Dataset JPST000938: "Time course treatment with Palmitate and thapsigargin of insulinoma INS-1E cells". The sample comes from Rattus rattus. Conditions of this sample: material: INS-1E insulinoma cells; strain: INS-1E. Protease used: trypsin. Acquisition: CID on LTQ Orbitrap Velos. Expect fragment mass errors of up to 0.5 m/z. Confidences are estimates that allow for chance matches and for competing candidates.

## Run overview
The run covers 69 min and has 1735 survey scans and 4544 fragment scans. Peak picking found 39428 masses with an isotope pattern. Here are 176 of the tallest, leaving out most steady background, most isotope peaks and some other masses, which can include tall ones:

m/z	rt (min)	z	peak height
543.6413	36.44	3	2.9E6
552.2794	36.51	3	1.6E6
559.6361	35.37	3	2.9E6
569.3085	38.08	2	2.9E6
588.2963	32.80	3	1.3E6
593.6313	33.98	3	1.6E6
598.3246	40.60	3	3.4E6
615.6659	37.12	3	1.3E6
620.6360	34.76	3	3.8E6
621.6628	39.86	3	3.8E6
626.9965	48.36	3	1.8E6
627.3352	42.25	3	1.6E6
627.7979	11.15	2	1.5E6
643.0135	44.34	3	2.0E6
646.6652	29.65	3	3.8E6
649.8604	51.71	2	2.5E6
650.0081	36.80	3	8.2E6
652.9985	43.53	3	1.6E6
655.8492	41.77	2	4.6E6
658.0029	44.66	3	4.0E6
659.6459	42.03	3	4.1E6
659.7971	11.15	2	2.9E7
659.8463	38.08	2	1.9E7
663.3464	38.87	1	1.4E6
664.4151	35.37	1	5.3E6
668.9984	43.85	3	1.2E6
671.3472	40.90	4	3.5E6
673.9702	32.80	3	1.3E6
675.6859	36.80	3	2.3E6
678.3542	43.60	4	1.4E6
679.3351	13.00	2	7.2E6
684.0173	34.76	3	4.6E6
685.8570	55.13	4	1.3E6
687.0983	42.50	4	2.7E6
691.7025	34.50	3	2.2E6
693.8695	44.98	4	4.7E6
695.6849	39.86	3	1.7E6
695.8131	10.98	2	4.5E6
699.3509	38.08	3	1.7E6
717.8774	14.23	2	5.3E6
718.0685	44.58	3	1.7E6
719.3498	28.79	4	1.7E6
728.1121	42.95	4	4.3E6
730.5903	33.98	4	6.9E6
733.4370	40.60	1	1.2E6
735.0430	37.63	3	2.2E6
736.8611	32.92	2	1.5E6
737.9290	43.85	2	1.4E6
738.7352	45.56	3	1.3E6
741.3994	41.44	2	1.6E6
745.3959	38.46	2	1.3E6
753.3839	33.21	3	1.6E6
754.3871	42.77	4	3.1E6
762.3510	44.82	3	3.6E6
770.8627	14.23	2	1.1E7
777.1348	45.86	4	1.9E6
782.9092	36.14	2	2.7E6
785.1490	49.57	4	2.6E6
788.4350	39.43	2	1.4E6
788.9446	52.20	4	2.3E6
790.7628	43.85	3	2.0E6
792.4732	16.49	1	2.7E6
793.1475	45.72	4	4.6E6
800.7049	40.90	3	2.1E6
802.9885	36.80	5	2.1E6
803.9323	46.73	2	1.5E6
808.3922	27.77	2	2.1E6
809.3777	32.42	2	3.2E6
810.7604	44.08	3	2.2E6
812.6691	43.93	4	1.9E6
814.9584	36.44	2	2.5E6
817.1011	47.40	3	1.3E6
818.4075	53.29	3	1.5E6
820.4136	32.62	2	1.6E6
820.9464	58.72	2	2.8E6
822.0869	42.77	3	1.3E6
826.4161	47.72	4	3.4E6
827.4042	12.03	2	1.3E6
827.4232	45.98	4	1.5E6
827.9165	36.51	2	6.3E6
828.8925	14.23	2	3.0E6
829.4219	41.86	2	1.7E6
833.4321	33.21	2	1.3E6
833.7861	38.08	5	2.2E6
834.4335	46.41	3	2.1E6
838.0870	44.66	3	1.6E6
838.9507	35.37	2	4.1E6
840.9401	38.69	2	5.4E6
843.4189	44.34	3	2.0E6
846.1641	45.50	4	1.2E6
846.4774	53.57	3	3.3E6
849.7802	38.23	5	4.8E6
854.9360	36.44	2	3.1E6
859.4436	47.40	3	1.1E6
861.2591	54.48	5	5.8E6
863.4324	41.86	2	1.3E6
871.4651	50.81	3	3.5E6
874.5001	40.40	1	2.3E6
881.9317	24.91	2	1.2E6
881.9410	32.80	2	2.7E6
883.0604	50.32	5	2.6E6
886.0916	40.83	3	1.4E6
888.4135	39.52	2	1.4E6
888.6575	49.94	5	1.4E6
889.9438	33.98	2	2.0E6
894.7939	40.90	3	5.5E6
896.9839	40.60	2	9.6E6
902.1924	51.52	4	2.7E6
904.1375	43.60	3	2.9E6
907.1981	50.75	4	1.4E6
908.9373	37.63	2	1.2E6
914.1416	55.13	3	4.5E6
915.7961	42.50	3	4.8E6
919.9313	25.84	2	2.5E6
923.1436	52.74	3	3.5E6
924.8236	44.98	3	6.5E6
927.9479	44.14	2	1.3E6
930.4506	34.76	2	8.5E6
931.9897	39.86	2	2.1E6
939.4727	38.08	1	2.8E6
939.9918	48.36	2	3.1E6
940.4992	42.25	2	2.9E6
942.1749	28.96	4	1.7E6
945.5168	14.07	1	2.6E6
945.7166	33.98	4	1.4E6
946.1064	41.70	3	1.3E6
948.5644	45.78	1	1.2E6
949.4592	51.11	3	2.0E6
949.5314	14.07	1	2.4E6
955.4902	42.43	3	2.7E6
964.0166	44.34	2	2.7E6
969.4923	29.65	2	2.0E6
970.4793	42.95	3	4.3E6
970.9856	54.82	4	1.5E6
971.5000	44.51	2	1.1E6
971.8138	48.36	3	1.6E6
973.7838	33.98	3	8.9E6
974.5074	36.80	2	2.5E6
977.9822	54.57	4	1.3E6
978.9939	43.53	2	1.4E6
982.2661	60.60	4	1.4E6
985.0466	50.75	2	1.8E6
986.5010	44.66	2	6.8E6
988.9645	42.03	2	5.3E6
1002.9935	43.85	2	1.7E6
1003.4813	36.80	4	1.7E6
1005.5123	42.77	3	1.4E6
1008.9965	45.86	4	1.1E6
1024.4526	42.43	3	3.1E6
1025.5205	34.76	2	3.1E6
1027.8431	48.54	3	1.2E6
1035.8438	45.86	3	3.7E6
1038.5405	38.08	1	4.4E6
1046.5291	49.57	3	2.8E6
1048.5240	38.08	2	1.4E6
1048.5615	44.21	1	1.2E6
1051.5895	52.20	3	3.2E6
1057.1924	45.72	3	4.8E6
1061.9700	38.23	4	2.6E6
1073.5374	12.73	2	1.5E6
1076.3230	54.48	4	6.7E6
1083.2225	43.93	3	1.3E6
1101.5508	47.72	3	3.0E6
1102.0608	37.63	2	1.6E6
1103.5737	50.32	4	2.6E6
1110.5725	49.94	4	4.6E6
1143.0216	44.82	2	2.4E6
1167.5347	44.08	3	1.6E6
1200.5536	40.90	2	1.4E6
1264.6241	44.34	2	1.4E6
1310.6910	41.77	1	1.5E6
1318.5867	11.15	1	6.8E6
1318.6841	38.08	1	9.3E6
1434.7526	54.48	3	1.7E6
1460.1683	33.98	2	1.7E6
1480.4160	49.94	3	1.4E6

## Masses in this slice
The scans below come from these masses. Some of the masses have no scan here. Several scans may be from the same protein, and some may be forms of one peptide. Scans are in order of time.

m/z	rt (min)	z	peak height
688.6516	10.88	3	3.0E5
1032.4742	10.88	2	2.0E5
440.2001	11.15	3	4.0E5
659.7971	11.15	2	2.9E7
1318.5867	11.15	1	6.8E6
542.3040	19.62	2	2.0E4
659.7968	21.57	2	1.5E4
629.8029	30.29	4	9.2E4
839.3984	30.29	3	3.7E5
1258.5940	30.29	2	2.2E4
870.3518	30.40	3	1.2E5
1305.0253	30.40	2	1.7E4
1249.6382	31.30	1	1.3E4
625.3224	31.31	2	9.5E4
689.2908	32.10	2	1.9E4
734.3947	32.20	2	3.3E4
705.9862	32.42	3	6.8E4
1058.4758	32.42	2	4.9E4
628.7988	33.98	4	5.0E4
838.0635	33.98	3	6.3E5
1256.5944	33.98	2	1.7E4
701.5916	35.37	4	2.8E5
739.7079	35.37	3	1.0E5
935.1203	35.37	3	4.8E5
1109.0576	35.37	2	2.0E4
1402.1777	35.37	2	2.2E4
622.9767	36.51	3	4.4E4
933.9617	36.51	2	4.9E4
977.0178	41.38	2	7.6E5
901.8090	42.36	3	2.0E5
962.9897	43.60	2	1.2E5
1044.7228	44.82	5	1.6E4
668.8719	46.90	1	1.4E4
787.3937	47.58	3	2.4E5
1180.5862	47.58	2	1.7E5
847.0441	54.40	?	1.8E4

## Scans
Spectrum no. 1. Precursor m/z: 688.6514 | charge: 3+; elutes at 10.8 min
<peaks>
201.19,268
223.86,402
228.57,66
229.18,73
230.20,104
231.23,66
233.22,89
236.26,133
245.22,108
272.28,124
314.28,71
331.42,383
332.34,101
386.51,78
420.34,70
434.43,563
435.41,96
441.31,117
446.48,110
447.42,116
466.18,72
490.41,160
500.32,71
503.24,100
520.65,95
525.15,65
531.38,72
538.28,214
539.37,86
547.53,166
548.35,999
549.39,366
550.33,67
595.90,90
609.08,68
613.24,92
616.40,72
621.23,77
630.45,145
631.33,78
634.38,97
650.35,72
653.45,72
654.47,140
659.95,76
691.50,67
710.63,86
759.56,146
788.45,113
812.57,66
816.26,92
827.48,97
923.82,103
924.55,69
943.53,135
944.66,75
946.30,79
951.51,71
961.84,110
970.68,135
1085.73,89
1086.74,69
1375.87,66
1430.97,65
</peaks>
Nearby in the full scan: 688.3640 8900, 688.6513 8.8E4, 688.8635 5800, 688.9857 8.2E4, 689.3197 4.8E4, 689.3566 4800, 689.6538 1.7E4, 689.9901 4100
Proposed peptide: (itraq8)-ENPPVEDSSDEDDRR (99%)
From: dolichyl-diphosphooligosaccharide--protein glycotransferase (Stt3b, A0ABK0L9F4, Rattus norvegicus)
Interpreted peaks: y2 at 331.42, y3 at 446.48, y3²⁺ at 223.86, y8²⁺ at 490.41, y12²⁺ at 710.63, y14²⁺ at 816.26, b1 at 434.43, b6 at 970.68, b7 at 1085.73, b9²⁺ at 630.45, y2-NH3 at 314.28, y6-NH3 at 788.45, b2-NH3 at 531.38, b1+i at 435.41, b7+i at 1086.74

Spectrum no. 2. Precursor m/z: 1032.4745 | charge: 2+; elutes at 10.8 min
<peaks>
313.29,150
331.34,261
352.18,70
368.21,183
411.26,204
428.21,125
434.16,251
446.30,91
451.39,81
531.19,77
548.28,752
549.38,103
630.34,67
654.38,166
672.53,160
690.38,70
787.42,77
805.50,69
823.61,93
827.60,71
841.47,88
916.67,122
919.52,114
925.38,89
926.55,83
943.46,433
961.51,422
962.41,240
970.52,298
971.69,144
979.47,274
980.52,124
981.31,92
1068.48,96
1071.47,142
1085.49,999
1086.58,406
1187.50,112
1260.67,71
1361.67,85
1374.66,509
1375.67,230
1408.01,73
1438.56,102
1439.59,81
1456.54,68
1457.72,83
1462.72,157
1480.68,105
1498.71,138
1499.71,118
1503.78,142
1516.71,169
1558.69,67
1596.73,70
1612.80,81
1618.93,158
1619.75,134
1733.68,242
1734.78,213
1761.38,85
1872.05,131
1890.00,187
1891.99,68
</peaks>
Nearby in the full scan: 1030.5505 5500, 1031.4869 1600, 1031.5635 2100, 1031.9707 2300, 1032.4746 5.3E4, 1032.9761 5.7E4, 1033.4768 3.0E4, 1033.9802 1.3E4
The same neutral mass as scan 1, in a different charge state and at about the same time. The peaks in common include that scan's b1, b6, b7, y2 and y3.
Proposed peptide: (itraq8)-ENPPVEDSSDEDDRR (99%)
From: dolichyl-diphosphooligosaccharide--protein glycotransferase (Stt3b, A0ABK0L9F4, Rattus norvegicus)
Interpreted peaks: y2 at 331.34, y3 at 446.30, y5 at 690.38, y6 at 805.50, y8 at 979.47, y13 at 1516.71, b1 at 434.16, b2 at 548.28, b5 at 841.47, b6 at 970.52, b7 at 1085.49, b10 at 1374.66, b11 at 1503.78, b12 at 1618.93, b13 at 1733.68, b14 at 1890.00, y2-H2O at 313.29, y3-H2O at 428.21, y6-H2O at 787.42, y13-H2O at 1498.71, y14-H2O at 1612.80, b2-NH3 at 531.19, b5-H2O at 823.61, b7-NH3 at 1068.48, b2+i at 549.38, b6+i at 971.69, y8+i at 980.52, b7+i at 1086.58, b10+i at 1375.67, y13-H2O+i at 1499.71, b12+i at 1619.75, b13+i at 1734.78

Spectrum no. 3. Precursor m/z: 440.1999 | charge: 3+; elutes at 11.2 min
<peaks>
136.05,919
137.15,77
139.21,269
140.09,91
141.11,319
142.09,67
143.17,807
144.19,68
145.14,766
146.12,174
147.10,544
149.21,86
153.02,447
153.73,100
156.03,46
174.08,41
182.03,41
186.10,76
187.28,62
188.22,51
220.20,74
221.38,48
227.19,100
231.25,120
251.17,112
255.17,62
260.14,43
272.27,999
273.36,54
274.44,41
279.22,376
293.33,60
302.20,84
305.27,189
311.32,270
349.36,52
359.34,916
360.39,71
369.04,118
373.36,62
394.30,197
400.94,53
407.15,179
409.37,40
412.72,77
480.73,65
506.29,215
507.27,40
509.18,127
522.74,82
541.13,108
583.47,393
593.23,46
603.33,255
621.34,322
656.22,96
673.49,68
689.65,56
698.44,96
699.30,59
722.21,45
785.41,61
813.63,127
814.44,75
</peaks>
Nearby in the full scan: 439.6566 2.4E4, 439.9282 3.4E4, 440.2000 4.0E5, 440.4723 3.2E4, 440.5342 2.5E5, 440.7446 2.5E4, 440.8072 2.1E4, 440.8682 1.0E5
Proposed peptide: (itraq8)-DYDDM(ox)SPR (98%)
From: Heterogeneous nuclear ribonucleoprotein K (Hnrnpk, P61980, Rattus norvegicus)
Interpreted peaks: y2 at 272.27, y3 at 359.34, y4 at 506.29, y5 at 621.34, y5²⁺ at 311.32, y6²⁺ at 369.04, b2 at 583.47, b3 at 698.44, b4²⁺ at 407.15, y5-H2O at 603.33, y5-H2O²⁺ at 302.20, Imm-Y at 136.05, y3+i at 360.39, y4+i at 507.27

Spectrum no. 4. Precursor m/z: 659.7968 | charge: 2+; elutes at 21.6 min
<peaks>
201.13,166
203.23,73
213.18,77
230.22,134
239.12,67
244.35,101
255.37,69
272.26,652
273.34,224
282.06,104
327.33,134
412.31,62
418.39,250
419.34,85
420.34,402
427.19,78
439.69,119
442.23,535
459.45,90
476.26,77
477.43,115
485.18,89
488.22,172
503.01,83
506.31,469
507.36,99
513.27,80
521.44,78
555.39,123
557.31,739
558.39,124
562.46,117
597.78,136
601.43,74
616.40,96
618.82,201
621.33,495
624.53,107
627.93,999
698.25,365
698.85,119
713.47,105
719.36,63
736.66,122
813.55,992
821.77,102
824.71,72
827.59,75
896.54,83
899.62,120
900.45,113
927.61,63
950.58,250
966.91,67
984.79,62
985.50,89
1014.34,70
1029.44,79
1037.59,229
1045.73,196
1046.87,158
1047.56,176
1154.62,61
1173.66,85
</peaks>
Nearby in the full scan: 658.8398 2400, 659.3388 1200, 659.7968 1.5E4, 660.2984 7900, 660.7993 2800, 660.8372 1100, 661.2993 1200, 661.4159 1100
The same neutral mass as scan 3, in a different charge state, but 10 min later. Shared peaks include that scan's b3, y2, y4 and y5.
Proposed peptide: (itraq8)-DYDDM(ox)SPR (98%)
From: Heterogeneous nuclear ribonucleoprotein K (Hnrnpk, P61980, Rattus norvegicus)
Interpreted peaks: y2 at 272.26, y4 at 506.31, y5 at 621.33, b1 at 420.34, b3 at 698.25, b4 at 813.55, b6 at 1047.56, y2-NH3 at 255.37, y6-NH3 at 719.36, b6-H2O at 1029.44, a2 at 555.39, y4+i at 507.36

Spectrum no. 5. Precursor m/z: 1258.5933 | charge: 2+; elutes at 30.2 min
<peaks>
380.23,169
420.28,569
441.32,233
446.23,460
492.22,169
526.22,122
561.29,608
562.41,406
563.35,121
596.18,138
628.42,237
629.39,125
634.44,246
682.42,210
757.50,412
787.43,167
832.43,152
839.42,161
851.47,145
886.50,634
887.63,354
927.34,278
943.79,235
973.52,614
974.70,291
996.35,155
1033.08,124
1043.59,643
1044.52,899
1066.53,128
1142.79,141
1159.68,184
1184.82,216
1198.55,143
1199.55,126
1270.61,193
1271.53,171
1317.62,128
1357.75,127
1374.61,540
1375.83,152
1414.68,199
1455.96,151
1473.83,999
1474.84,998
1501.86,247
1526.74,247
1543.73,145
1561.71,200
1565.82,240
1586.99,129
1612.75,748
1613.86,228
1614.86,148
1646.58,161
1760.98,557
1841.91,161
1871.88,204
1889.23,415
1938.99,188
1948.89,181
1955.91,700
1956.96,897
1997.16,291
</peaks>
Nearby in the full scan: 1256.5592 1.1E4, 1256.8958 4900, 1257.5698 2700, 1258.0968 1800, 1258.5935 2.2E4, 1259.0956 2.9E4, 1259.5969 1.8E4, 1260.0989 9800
Proposed peptide: (itraq8)-DAHENGDVGASGESPLDDTAVR (99%)
From: Golgi-associated PDZ and coiled-coil motif-containing protein (Gopc, A0A8I5ZTW6, Rattus norvegicus)
Interpreted peaks: y4 at 446.23, y5 at 561.29, y8 at 886.50, y9 at 973.52, y11 at 1159.68, y13 at 1317.62, y14 at 1374.61, y15 at 1473.83, y19 at 1889.23, b1 at 420.28, b3 at 628.42, b4 at 757.50, b7 at 1043.59, b8 at 1142.79, b10 at 1270.61, b11 at 1357.75, b12 at 1414.68, b13 at 1543.73, b17 at 1955.91, y19-NH3 at 1871.88, b13-NH3 at 1526.74, b14-H2O at 1612.75, b17-NH3 at 1938.99, b3+i at 629.39, y8+i at 887.63, y9+i at 974.70, b10+i at 1271.53, y15+i at 1474.84, b14-H2O+i at 1613.86, b17+i at 1956.96

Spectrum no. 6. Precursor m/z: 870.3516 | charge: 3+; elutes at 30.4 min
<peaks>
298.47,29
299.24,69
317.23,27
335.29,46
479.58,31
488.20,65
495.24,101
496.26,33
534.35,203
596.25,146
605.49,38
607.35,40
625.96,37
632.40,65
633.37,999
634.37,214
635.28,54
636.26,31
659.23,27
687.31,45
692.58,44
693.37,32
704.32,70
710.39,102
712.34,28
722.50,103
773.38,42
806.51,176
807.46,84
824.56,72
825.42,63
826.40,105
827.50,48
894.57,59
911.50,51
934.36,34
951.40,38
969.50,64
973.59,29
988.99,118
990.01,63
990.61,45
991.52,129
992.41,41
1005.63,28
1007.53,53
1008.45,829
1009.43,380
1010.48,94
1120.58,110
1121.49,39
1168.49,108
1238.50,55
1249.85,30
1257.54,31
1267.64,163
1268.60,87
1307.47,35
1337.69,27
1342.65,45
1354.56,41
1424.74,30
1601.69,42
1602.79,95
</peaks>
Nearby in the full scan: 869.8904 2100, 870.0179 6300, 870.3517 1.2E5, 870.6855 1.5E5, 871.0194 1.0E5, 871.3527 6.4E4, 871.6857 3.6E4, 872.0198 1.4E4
Proposed peptide: (itraq8)-NDVPC(cam)DDFSSC(cam)PSNNTC(cam)C(cam)R (99%)
From: Progranulin (Grn, P23785, Rattus norvegicus)
Interpreted peaks: y2 at 335.29, y3 at 495.24, y4 at 596.25, y5 at 710.39, y7 at 911.50, y8 at 1008.45, y9 at 1168.49, y11 at 1342.65, y16²⁺ at 988.99, b2 at 534.35, b3 at 633.37, b6 at 1005.63, b7 at 1120.58, b8 at 1267.64, b9 at 1354.56, b11 at 1601.69, b15²⁺ at 1007.53, y8-NH3 at 991.52, y10-NH3 at 1238.50, a3 at 605.49, y3+i at 496.26, b3+i at 634.37, y8-NH3+i at 992.41, y8+i at 1009.43, b7+i at 1121.49, b8+i at 1268.60

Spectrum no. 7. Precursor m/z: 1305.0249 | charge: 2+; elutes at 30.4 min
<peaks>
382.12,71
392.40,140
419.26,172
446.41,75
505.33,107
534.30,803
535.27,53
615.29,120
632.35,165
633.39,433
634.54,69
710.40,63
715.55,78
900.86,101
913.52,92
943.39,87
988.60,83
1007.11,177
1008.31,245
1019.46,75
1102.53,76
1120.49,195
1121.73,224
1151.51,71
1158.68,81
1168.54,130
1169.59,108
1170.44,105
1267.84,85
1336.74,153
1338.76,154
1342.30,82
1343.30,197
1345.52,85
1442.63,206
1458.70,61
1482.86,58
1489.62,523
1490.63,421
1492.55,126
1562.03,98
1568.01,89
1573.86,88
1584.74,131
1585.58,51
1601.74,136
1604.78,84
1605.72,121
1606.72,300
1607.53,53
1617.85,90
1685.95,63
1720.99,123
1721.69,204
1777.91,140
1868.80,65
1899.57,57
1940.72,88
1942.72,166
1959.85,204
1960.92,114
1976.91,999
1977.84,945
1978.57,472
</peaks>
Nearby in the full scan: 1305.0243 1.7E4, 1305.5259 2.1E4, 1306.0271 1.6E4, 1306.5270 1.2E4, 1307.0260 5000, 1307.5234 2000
Same neutral mass as scan 6, in a different charge state and at about the same time. Shared peaks include that scan's b2, b3, b7, b11, y5, y8 and y9.
Proposed peptide: (itraq8)-NDVPC(cam)DDFSSC(cam)PSNNTC(cam)C(cam)R (99%)
From: Progranulin (Grn, P23785, Rattus norvegicus)
Interpreted peaks: y5 at 710.40, y8 at 1008.31, y9 at 1168.54, y12 at 1489.62, y13 at 1604.78, y16 at 1976.91, b1 at 419.26, b2 at 534.30, b3 at 633.39, b7 at 1120.49, b11 at 1601.74, y9-NH3 at 1151.51, b3-H2O at 615.29, b7-H2O at 1102.53, b11-NH3 at 1584.74, b2+i at 535.27, b3+i at 634.54, y9+i at 1169.59, y12+i at 1490.63, b11-NH3+i at 1585.58, y16+i at 1977.84

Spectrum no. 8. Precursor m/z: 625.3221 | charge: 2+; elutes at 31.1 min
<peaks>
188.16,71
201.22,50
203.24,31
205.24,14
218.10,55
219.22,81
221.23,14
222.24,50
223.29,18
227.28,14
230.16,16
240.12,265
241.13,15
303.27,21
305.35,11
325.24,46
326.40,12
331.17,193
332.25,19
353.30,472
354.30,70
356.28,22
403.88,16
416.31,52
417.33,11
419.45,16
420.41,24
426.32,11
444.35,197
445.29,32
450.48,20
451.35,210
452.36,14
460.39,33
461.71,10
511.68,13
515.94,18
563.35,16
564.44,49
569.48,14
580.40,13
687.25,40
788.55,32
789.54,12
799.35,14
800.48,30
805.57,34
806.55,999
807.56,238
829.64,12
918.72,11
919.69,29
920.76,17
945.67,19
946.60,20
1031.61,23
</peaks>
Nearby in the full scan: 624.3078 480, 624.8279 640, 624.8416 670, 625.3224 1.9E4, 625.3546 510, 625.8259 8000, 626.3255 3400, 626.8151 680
Proposed peptide: (ac)-AGC(cam)IPEEK(itraq8) (95%)
From: Protein phosphatase 1E (Ppm1e, Q80Z30, Rattus norvegicus)
Interpreted peaks: y1 at 451.35, y4 at 806.55, y5 at 919.69, y5²⁺ at 460.39, b3 at 331.17, b4 at 444.35, y4-H2O at 788.55, a3 at 303.27, a4 at 416.31, b4+i at 445.29, y1+i at 452.36, y4+i at 807.56, y5+i at 920.76

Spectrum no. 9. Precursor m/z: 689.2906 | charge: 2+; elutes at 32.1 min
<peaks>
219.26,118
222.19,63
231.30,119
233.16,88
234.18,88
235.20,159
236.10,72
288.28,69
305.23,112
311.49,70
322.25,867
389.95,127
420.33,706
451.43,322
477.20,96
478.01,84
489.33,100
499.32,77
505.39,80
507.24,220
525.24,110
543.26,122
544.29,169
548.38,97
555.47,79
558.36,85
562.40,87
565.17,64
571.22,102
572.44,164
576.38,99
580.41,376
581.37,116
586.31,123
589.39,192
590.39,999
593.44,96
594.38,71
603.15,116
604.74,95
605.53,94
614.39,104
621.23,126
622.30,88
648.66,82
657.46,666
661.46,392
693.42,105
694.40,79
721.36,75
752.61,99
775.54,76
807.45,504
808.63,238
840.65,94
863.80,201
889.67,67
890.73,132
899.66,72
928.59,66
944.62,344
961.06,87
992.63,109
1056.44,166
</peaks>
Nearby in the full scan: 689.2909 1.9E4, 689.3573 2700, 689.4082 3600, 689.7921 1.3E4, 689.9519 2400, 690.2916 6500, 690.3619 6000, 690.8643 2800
Proposed peptide: (ac)-M(ox)EDHNLEEFR (99%)
From: F-box/WD repeat-containing protein 8 (Fbxw8, P0DL28, Rattus norvegicus)
Interpreted peaks: y2 at 322.25, y3 at 451.43, y4 at 580.41, y5 at 693.42, y6 at 807.45, y7 at 944.62, b4 at 571.22, b8 at 1056.44, y2-NH3 at 305.23, a4 at 543.26, y4+i at 581.37, y6+i at 808.63

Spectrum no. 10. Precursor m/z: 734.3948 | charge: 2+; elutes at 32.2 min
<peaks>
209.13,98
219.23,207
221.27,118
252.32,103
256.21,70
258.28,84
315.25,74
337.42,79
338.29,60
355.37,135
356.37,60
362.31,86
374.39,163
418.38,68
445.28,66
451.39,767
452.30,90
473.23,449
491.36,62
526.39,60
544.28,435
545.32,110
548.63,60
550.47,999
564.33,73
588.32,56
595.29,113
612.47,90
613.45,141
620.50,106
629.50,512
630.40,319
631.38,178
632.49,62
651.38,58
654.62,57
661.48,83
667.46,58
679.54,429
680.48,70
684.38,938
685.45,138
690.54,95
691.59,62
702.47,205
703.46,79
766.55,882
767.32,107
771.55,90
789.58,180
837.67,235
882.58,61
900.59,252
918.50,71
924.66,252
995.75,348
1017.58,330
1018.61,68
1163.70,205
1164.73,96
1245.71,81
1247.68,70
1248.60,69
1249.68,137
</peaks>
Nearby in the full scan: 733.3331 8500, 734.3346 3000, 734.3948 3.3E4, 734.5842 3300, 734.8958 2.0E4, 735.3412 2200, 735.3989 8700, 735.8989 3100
Proposed peptide: (ac)-TTEVASASEVK(itraq8) (99%)
From: Erythrocyte membrane protein band 4.1-like 2 (Epb41l2, A0A0G2K162, Rattus norvegicus)
Interpreted peaks: y1 at 451.39, y2 at 550.47, y3 at 679.54, y4 at 766.55, y5 at 837.67, y6 at 924.66, y7 at 995.75, y9²⁺ at 612.47, b3 at 374.39, b4 at 473.23, b5 at 544.28, b7 at 702.47, b8 at 789.58, b9 at 918.50, b10 at 1017.58, y3-H2O at 661.48, b5-H2O at 526.39, b6-H2O at 613.45, b7-H2O at 684.38, b8-H2O at 771.55, b9-H2O at 900.59, a4 at 445.28, y1+i at 452.30, b5+i at 545.32, y3+i at 680.48, b7-H2O+i at 685.45, b7+i at 703.46, b10+i at 1018.61

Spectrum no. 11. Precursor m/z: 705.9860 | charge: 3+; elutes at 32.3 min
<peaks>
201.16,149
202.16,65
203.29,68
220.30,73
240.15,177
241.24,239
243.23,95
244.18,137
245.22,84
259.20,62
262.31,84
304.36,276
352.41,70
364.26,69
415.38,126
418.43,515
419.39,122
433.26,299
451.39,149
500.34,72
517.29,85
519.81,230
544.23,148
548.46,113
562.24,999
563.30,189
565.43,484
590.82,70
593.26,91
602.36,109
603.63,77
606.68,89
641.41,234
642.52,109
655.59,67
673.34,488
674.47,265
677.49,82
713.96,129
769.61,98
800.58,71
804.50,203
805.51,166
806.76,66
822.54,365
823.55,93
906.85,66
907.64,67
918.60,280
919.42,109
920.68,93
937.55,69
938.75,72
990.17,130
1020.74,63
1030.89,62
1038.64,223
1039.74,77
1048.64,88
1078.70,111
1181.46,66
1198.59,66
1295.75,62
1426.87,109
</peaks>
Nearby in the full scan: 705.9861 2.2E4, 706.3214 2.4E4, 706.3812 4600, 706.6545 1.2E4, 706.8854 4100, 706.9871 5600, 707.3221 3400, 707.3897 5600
Proposed peptide: (itraq8)-LM(ox)EQDTC(cam)NLEEEER (99%)
From: Structural maintenance of chromosomes protein 5 (Smc5, A0ABK0LTW9, Rattus norvegicus)
Interpreted peaks: y2 at 304.36, y3 at 433.26, y4 at 562.24, y6 at 804.50, y7 at 918.60, y8 at 1078.70, b1 at 418.43, b2 at 565.43, b4 at 822.54, b5 at 937.55, b6 at 1038.64, b7 at 1198.59, y3-H2O at 415.38, y5-H2O at 673.34, b6-H2O at 1020.74, b8-NH3 at 1295.75, b1+i at 419.39, y4+i at 563.30, y5-H2O+i at 674.47, b4+i at 823.55, y7+i at 919.42, b6+i at 1039.74

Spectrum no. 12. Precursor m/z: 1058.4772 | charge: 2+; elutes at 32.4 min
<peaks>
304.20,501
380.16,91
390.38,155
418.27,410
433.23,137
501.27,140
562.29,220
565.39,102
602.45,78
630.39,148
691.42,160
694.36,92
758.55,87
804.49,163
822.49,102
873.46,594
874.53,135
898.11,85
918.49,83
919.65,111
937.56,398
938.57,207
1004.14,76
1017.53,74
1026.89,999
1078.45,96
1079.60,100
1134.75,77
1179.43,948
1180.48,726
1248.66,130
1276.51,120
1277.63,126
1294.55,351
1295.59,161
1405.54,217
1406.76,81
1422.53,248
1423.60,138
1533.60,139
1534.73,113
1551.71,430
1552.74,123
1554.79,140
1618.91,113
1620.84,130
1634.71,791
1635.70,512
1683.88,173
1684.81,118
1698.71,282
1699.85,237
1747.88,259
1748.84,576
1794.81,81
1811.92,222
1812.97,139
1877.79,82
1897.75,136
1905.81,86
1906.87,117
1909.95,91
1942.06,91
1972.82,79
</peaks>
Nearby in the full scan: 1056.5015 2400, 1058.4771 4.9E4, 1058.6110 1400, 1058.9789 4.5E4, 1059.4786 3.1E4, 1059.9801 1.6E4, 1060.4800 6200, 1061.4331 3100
Same neutral mass as scan 11, in a different charge state and at about the same time. Shared peaks include that scan's b2, b4, b5, y2, y3, y4, y7 and y8.
Proposed peptide: (itraq8)-LM(ox)EQDTC(cam)NLEEEER (99%)
From: Structural maintenance of chromosomes protein 5 (Smc5, A0ABK0LTW9, Rattus norvegicus)
Interpreted peaks: y2 at 304.20, y3 at 433.23, y4 at 562.29, y5 at 691.42, y7 at 918.49, y8 at 1078.45, y9 at 1179.43, y10 at 1294.55, y11 at 1422.53, y12 at 1551.71, y13 at 1698.71, b1 at 418.27, b2 at 565.39, b3 at 694.36, b4 at 822.49, b5 at 937.56, b10 at 1554.79, b11 at 1683.88, b13 at 1942.06, y10-H2O at 1276.51, y10-NH3 at 1277.63, y11-NH3 at 1405.54, y12-H2O at 1533.60, b5-H2O at 919.65, b12-H2O at 1794.81, a1 at 390.38, y6 or b4-H2O at 804.49, b5+i at 938.57, y9+i at 1180.48, y11+i at 1423.60, y12-H2O+i at 1534.73, y12+i at 1552.74, b11+i at 1684.81, y13+i at 1699.85

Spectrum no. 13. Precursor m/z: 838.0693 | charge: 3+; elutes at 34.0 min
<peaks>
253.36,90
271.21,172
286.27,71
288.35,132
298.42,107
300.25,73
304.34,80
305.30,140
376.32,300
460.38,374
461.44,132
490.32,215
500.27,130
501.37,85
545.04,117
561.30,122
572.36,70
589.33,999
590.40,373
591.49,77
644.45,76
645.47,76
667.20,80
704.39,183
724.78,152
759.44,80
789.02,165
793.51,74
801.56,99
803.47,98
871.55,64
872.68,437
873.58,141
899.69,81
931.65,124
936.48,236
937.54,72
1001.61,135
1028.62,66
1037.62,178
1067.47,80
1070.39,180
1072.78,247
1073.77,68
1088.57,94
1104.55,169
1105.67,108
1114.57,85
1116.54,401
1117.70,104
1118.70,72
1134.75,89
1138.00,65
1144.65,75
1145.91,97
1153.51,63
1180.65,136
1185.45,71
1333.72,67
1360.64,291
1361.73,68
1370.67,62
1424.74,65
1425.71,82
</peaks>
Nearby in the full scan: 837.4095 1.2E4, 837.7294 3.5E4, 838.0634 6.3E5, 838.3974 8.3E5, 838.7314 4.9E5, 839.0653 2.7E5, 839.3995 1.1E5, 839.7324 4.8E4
Proposed peptide: (itraq8)-ANAM(ox)LDEDEDERVDETALR (90%)
From: Ubiquitin-associated domain-containing protein 1 (Ubac1, Q5XIR9, Rattus norvegicus)
Interpreted peaks: y2 at 288.35, y4 at 460.38, y5 at 589.33, y6 at 704.39, y7 at 803.47, y9 at 1088.57, y9²⁺ at 545.04, y11²⁺ at 667.20, y12²⁺ at 724.78, y13²⁺ at 789.02, b1 at 376.32, b2 at 490.32, b3 at 561.30, b6 at 936.48, b8 at 1180.65, b10 at 1424.74, y2-NH3 at 271.21, y5-NH3 at 572.36, a5 at 793.51, y4+i at 461.44, y5+i at 590.40, b6+i at 937.54

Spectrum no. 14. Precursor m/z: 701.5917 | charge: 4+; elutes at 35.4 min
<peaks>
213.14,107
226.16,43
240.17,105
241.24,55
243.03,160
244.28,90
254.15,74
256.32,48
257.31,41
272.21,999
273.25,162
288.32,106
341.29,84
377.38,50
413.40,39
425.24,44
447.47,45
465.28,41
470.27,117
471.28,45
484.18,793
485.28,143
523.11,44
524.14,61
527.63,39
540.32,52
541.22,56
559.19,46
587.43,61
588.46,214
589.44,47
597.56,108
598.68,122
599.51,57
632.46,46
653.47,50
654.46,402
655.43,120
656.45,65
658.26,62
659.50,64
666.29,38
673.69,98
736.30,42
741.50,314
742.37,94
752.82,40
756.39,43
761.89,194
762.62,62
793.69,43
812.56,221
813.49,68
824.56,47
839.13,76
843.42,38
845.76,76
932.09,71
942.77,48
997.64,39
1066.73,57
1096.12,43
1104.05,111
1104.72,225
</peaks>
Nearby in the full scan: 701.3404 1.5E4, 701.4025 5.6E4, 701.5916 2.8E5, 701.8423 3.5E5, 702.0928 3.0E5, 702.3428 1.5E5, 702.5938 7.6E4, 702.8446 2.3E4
Proposed peptide: (itraq8)-M(ox)DEQRVDLAGSPDQEASGLPDPR (90%)
From: G-protein-signaling modulator 1 (Gpsm1, Q9R080, Rattus norvegicus)
Interpreted peaks: y2 at 272.21, y4 at 484.18, y4²⁺ at 243.03, y5 at 597.56, y6 at 654.46, y7 at 741.50, y8 at 812.56, b4 at 824.56, b6²⁺ at 540.32, b11²⁺ at 761.89, b14²⁺ at 932.09, b18²⁺ at 1104.05, y4+i at 485.28, y6+i at 655.43, y7+i at 742.37, y8+i at 813.49

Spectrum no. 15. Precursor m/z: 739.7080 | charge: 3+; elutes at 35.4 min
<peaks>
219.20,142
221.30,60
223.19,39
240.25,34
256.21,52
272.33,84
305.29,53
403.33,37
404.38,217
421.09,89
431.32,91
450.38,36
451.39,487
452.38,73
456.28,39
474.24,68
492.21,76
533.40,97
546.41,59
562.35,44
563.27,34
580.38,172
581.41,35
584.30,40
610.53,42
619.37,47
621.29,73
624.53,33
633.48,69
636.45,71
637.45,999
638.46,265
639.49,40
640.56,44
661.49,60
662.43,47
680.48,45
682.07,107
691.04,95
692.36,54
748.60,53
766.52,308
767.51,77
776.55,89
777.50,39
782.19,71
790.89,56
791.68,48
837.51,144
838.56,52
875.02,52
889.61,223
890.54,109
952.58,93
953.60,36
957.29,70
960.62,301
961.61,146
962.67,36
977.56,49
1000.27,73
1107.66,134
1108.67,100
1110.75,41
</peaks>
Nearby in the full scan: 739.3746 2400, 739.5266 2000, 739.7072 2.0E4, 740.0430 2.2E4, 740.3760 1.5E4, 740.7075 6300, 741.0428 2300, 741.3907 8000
Proposed peptide: (itraq8)-VEQDLAM(ox)GTDAEGEK(itraq8) (99%)
From: Syntaxin-binding protein 1 (Stxbp1, P61765, Rattus norvegicus)
Interpreted peaks: y1 at 451.39, y2 at 580.38, y3 at 637.45, y4 at 766.52, y5 at 837.51, y6 at 952.58, y8 at 1110.75, b1 at 404.38, b2 at 533.40, b3 at 661.49, b4 at 776.55, b5 at 889.61, b6 at 960.62, b7 at 1107.66, b10²⁺ at 691.04, b10-H2O²⁺ at 682.07, b14-H2O²⁺ at 875.02, y1+i at 452.38, y2+i at 581.41, y3+i at 638.46, y4+i at 767.51, b4+i at 777.50, y5+i at 838.56, b5+i at 890.54, y6+i at 953.60, b6+i at 961.61, b7+i at 1108.67

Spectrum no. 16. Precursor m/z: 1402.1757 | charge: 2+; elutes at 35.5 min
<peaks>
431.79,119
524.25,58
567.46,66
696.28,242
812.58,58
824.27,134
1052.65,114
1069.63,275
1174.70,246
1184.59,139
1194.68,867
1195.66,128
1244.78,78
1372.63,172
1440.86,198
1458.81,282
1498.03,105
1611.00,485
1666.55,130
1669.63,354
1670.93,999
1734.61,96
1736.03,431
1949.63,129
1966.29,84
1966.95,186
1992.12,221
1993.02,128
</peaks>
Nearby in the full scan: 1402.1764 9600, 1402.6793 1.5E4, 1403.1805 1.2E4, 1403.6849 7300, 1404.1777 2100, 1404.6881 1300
Proposed peptide: (itraq8)-M(ox)DEQRVDLAGSPDQEASGLPDPR (90%)
From: G-protein-signaling modulator 1 (Gpsm1, Q9R080, Rattus norvegicus)
Interpreted peaks: y8 at 812.58, y10 at 1069.63, y11 at 1184.59, b2 at 567.46, b3 at 696.28, b4 at 824.27, b7 at 1194.68, b13 at 1734.61, b15 at 1992.12, y10-NH3 at 1052.65, b7+i at 1195.66, b15+i at 1993.02

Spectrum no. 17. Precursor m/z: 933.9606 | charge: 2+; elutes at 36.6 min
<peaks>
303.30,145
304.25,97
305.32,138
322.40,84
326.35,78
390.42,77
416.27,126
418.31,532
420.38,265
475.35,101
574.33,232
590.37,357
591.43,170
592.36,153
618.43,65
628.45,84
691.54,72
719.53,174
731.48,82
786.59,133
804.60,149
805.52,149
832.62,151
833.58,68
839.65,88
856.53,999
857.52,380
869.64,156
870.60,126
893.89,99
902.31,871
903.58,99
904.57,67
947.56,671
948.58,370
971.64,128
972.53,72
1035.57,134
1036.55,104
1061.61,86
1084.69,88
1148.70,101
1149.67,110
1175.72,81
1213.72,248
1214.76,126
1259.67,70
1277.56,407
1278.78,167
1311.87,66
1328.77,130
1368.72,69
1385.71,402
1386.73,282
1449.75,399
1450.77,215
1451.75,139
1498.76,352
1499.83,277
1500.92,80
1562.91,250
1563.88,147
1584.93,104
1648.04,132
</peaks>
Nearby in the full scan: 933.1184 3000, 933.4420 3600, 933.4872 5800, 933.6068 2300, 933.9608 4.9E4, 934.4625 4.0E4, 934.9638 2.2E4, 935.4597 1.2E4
Proposed peptide: (itraq8)-IGDELDNNM(ox)ELQR (99%)
From: Apoptosis regulator BAX (rCG_54570, A6JB36, Rattus norvegicus)
Interpreted peaks: y2 at 303.30, y3 at 416.27, y8 at 1035.57, y9 at 1148.70, y10 at 1277.56, y12 at 1449.75, b1 at 418.31, b2 at 475.35, b3 at 590.37, b4 at 719.53, b5 at 832.62, b6 at 947.56, b7 at 1061.61, b8 at 1175.72, y10-H2O at 1259.67, a1 at 390.42, a4 at 691.54, a5 at 804.60, b3+i at 591.43, b5+i at 833.58, b6+i at 948.58, y8+i at 1036.55, y12+i at 1450.77

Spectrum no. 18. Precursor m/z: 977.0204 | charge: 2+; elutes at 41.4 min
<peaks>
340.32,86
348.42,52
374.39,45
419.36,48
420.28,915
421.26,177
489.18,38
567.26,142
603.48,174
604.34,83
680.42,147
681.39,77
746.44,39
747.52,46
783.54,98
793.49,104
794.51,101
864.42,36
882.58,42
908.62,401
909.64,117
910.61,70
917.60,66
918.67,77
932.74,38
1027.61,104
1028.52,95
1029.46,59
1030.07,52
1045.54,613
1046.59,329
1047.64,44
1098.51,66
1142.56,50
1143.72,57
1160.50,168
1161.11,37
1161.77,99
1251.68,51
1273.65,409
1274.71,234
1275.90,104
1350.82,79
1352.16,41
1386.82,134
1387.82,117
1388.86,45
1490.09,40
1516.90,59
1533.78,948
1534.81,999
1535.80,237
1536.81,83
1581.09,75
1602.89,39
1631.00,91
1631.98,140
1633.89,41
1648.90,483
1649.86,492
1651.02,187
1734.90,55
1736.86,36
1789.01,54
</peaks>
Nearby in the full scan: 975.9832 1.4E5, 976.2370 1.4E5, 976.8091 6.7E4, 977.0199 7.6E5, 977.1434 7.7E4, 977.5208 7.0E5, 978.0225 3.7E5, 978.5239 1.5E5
Proposed peptide: (itraq8)-N(deam)FILDQTNVSAAAQR (98%)
From: Heterogeneous nuclear ribonucleoprotein U (Hnrnpu, Q6IMY8, Rattus norvegicus)
Interpreted peaks: y3 at 374.39, y6 at 603.48, y9 at 917.60, y10 at 1045.54, y11 at 1160.50, y12 at 1273.65, y13 at 1386.82, y14 at 1533.78, b1 at 420.28, b2 at 567.26, b3 at 680.42, b4 at 793.49, b5 at 908.62, b8 at 1251.68, b9 at 1350.82, y10-H2O at 1027.61, y11-H2O at 1142.56, y11-NH3 at 1143.72, y14-NH3 at 1516.90, b13-NH3 at 1633.89, b1+i at 421.26, y6+i at 604.34, b3+i at 681.39, b5+i at 909.64, y10+i at 1046.59, y12+i at 1274.71, y13+i at 1387.82, y14+i at 1534.81

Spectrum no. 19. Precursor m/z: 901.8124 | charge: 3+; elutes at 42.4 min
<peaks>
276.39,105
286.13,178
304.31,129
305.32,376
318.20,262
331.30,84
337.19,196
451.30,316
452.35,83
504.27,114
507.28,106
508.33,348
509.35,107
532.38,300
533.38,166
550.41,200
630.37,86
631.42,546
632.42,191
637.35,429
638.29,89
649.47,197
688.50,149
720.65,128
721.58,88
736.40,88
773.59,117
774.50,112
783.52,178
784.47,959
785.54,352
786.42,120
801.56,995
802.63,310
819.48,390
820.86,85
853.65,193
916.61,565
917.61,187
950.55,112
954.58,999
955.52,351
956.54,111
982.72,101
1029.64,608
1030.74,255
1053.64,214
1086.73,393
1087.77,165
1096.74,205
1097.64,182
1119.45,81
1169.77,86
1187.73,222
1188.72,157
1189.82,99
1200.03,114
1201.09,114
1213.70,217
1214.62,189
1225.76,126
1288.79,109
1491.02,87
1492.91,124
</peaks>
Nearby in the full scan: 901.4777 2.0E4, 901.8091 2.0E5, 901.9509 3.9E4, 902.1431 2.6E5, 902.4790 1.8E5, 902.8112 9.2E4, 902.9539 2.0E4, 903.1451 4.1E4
Proposed peptide: (itraq8)-GAVVGIDLGTTNSC(cam)VAVM(ox)EGK(itraq8) with an M+1 precursor (70%); else (itraq8)-GAVVGIDLGTTN(deam)SC(cam)VAVM(ox)EGK(itraq8) (15%)
The extra dalton could be deamidation or an isotope peak.
From: Stress-70 protein, mitochondrial (Hspa9, P48721, Rattus norvegicus)
Interpreted peaks (top candidate): y1 at 451.30, y2 at 508.33, y3 at 637.35, y4 at 784.47, y6 at 954.58, y7 at 1053.64, y8 at 1213.70, b3 at 532.38, b4 at 631.42, b5 at 688.50, b6 at 801.56, b7 at 916.61, b8 at 1029.64, b9 at 1086.73, b10 at 1187.73, b11 at 1288.79, b6-H2O at 783.52, b13-H2O²⁺ at 736.40, a6 at 773.59, y1+i at 452.35, y2+i at 509.35, b4+i at 632.42, y3+i at 638.29, y4+i at 785.54, b6+i at 802.63, b7+i at 917.61, y6+i at 955.52, b8+i at 1030.74, b9+i at 1087.77, b10+i at 1188.72, y8+i at 1214.62

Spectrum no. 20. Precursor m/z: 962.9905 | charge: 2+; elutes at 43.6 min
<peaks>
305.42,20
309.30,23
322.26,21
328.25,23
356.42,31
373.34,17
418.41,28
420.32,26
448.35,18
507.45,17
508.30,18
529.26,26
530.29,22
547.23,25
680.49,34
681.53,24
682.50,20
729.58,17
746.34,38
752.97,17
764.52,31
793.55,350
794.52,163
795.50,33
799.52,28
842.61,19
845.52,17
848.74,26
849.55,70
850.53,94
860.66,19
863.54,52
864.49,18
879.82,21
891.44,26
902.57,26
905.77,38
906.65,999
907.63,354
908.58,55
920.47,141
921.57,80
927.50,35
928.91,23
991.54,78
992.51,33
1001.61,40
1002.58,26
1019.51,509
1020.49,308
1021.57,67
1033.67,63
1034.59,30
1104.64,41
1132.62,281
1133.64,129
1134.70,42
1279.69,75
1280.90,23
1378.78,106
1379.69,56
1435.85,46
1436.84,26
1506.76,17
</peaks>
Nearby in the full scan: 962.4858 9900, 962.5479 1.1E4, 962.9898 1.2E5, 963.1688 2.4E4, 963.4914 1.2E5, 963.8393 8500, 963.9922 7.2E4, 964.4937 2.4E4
Proposed peptide: no peptide assigned

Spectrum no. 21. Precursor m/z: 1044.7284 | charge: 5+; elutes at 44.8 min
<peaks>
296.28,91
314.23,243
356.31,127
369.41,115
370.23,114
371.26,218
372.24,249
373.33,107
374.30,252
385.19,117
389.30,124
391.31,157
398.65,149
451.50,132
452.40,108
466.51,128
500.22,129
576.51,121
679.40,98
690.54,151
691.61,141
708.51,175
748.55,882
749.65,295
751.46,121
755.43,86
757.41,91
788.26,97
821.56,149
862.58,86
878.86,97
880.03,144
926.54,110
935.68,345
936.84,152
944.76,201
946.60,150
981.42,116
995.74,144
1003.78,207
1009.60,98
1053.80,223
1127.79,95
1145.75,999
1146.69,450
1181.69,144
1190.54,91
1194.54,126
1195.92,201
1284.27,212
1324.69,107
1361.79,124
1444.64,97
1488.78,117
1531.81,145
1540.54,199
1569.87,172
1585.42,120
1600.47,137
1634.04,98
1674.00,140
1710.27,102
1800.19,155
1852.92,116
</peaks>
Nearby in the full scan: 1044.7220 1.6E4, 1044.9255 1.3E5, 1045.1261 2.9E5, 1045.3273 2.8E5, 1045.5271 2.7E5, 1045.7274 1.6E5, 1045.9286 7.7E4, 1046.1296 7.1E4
Proposed peptide: none found

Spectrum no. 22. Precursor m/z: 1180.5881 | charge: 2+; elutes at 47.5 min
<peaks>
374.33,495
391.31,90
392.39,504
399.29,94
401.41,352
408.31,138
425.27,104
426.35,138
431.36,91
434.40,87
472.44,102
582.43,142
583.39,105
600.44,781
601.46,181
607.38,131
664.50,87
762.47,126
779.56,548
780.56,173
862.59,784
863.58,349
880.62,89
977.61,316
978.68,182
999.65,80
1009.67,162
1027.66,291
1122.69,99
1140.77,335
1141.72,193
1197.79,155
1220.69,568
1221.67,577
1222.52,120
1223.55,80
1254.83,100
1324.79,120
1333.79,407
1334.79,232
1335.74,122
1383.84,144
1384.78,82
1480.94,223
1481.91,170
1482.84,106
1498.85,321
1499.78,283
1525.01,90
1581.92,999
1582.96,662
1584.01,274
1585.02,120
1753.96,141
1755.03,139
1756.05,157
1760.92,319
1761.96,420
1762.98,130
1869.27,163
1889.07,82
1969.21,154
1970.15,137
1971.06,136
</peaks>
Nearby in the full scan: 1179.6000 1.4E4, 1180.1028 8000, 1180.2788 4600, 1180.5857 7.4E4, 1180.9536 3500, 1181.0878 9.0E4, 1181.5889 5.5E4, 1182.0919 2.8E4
Proposed peptide: (itraq8)-STNGDTFLGGEDFDQALLR (99%)
From: Stress-70 protein, mitochondrial (Hspa9, P48721, Rattus norvegicus)
Interpreted peaks: y3 at 401.41, y4 at 472.44, y5 at 600.44, y7 at 862.59, y8 at 977.61, y11 at 1220.69, y12 at 1333.79, y13 at 1480.94, y14 at 1581.92, y16 at 1753.96, b1 at 392.39, b3 at 607.38, b4 at 664.50, b5 at 779.56, b6 at 880.62, b7 at 1027.66, b8 at 1140.77, b9 at 1197.79, b10 at 1254.83, b11 at 1383.84, b12 at 1498.85, b14 at 1760.92, b15 at 1889.07, b5-NH3 at 762.47, b7-H2O at 1009.67, b8-H2O at 1122.69, a7 at 999.65, y10²⁺ or y5-H2O at 582.43, y5+i at 601.46, b5+i at 780.56, y7+i at 863.58, y8+i at 978.68, b8+i at 1141.72, y12+i at 1334.79, b11+i at 1384.78, y13+i at 1481.91, b12+i at 1499.78, y14+i at 1582.96, y16+i at 1755.03, b14+i at 1761.96

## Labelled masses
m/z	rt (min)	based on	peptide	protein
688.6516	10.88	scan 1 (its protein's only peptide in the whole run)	(itraq8)-ENPPVEDSSDEDDRR	Stt3b (rests on one peptide)
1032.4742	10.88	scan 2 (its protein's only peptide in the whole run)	(itraq8)-ENPPVEDSSDEDDRR	Stt3b (rests on one peptide)
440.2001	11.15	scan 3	(itraq8)-DYDDM(ox)SPR	Hnrnpk
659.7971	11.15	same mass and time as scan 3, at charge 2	(itraq8)-DYDDM(ox)SPR	Hnrnpk
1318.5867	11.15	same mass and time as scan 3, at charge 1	(itraq8)-DYDDM(ox)SPR	Hnrnpk
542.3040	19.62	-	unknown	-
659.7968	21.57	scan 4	(itraq8)-DYDDM(ox)SPR	Hnrnpk
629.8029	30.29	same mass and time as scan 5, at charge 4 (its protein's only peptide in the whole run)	(itraq8)-DAHENGDVGASGESPLDDTAVR	Gopc (rests on one peptide)
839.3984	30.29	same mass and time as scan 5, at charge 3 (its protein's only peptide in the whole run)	(itraq8)-DAHENGDVGASGESPLDDTAVR	Gopc (rests on one peptide)
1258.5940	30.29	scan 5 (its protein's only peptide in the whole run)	(itraq8)-DAHENGDVGASGESPLDDTAVR	Gopc (rests on one peptide)
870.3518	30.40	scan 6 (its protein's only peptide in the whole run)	(itraq8)-NDVPC(cam)DDFSSC(cam)PSNNTC(cam)C(cam)R	Grn (rests on one peptide)
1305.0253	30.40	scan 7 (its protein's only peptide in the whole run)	(itraq8)-NDVPC(cam)DDFSSC(cam)PSNNTC(cam)C(cam)R	Grn (rests on one peptide)
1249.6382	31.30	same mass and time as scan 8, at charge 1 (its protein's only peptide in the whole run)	(ac)-AGC(cam)IPEEK(itraq8)	Ppm1e (rests on one peptide)
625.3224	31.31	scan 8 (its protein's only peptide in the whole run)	(ac)-AGC(cam)IPEEK(itraq8)	Ppm1e (rests on one peptide)
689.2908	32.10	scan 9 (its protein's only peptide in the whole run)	(ac)-M(ox)EDHNLEEFR	Fbxw8 (rests on one peptide)
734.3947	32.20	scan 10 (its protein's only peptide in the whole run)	(ac)-TTEVASASEVK(itraq8)	Epb41l2 (rests on one peptide)
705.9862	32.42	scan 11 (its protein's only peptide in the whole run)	(itraq8)-LM(ox)EQDTC(cam)NLEEEER	Smc5 (rests on one peptide)
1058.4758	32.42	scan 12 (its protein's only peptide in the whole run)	(itraq8)-LM(ox)EQDTC(cam)NLEEEER	Smc5 (rests on one peptide)
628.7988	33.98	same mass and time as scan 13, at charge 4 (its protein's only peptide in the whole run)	(itraq8)-ANAM(ox)LDEDEDERVDETALR	Ubac1 (rests on one peptide)
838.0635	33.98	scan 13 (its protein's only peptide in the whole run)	(itraq8)-ANAM(ox)LDEDEDERVDETALR	Ubac1 (rests on one peptide)
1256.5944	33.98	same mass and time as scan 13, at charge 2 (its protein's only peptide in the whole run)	(itraq8)-ANAM(ox)LDEDEDERVDETALR	Ubac1 (rests on one peptide)
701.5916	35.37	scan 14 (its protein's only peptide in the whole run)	(itraq8)-M(ox)DEQRVDLAGSPDQEASGLPDPR	Gpsm1 (rests on one peptide)
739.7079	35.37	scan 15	(itraq8)-VEQDLAM(ox)GTDAEGEK(itraq8)	Stxbp1
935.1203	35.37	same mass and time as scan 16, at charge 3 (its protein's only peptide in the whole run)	(itraq8)-M(ox)DEQRVDLAGSPDQEASGLPDPR	Gpsm1 (rests on one peptide)
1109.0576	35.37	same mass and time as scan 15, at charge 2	(itraq8)-VEQDLAM(ox)GTDAEGEK(itraq8)	Stxbp1
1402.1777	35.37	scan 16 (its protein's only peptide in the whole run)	(itraq8)-M(ox)DEQRVDLAGSPDQEASGLPDPR	Gpsm1 (rests on one peptide)
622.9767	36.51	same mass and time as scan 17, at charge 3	(itraq8)-IGDELDNNM(ox)ELQR	Apoptosis regulator BAX (A6JB36)
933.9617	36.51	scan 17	(itraq8)-IGDELDNNM(ox)ELQR	Apoptosis regulator BAX (A6JB36)
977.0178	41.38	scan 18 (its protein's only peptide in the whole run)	(itraq8)-N(deam)FILDQTNVSAAAQR	Hnrnpu (rests on one peptide)
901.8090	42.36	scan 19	(itraq8)-GAVVGIDLGTTNSC(cam)VAVM(ox)EGK(itraq8) with an M+1 precursor (uncertain)	Hspa9
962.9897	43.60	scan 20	unknown	-
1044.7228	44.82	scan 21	unknown	-
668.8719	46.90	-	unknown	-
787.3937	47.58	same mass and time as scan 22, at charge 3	(itraq8)-STNGDTFLGGEDFDQALLR	Hspa9
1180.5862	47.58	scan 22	(itraq8)-STNGDTFLGGEDFDQALLR	Hspa9
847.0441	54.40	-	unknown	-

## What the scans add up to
- Scans 19 and 22: 2 peptides of Stress-70 protein, mitochondrial (Hspa9, P48721, Rattus norvegicus). These scans cover residues 53-73 and 266-284 of its 679 residues.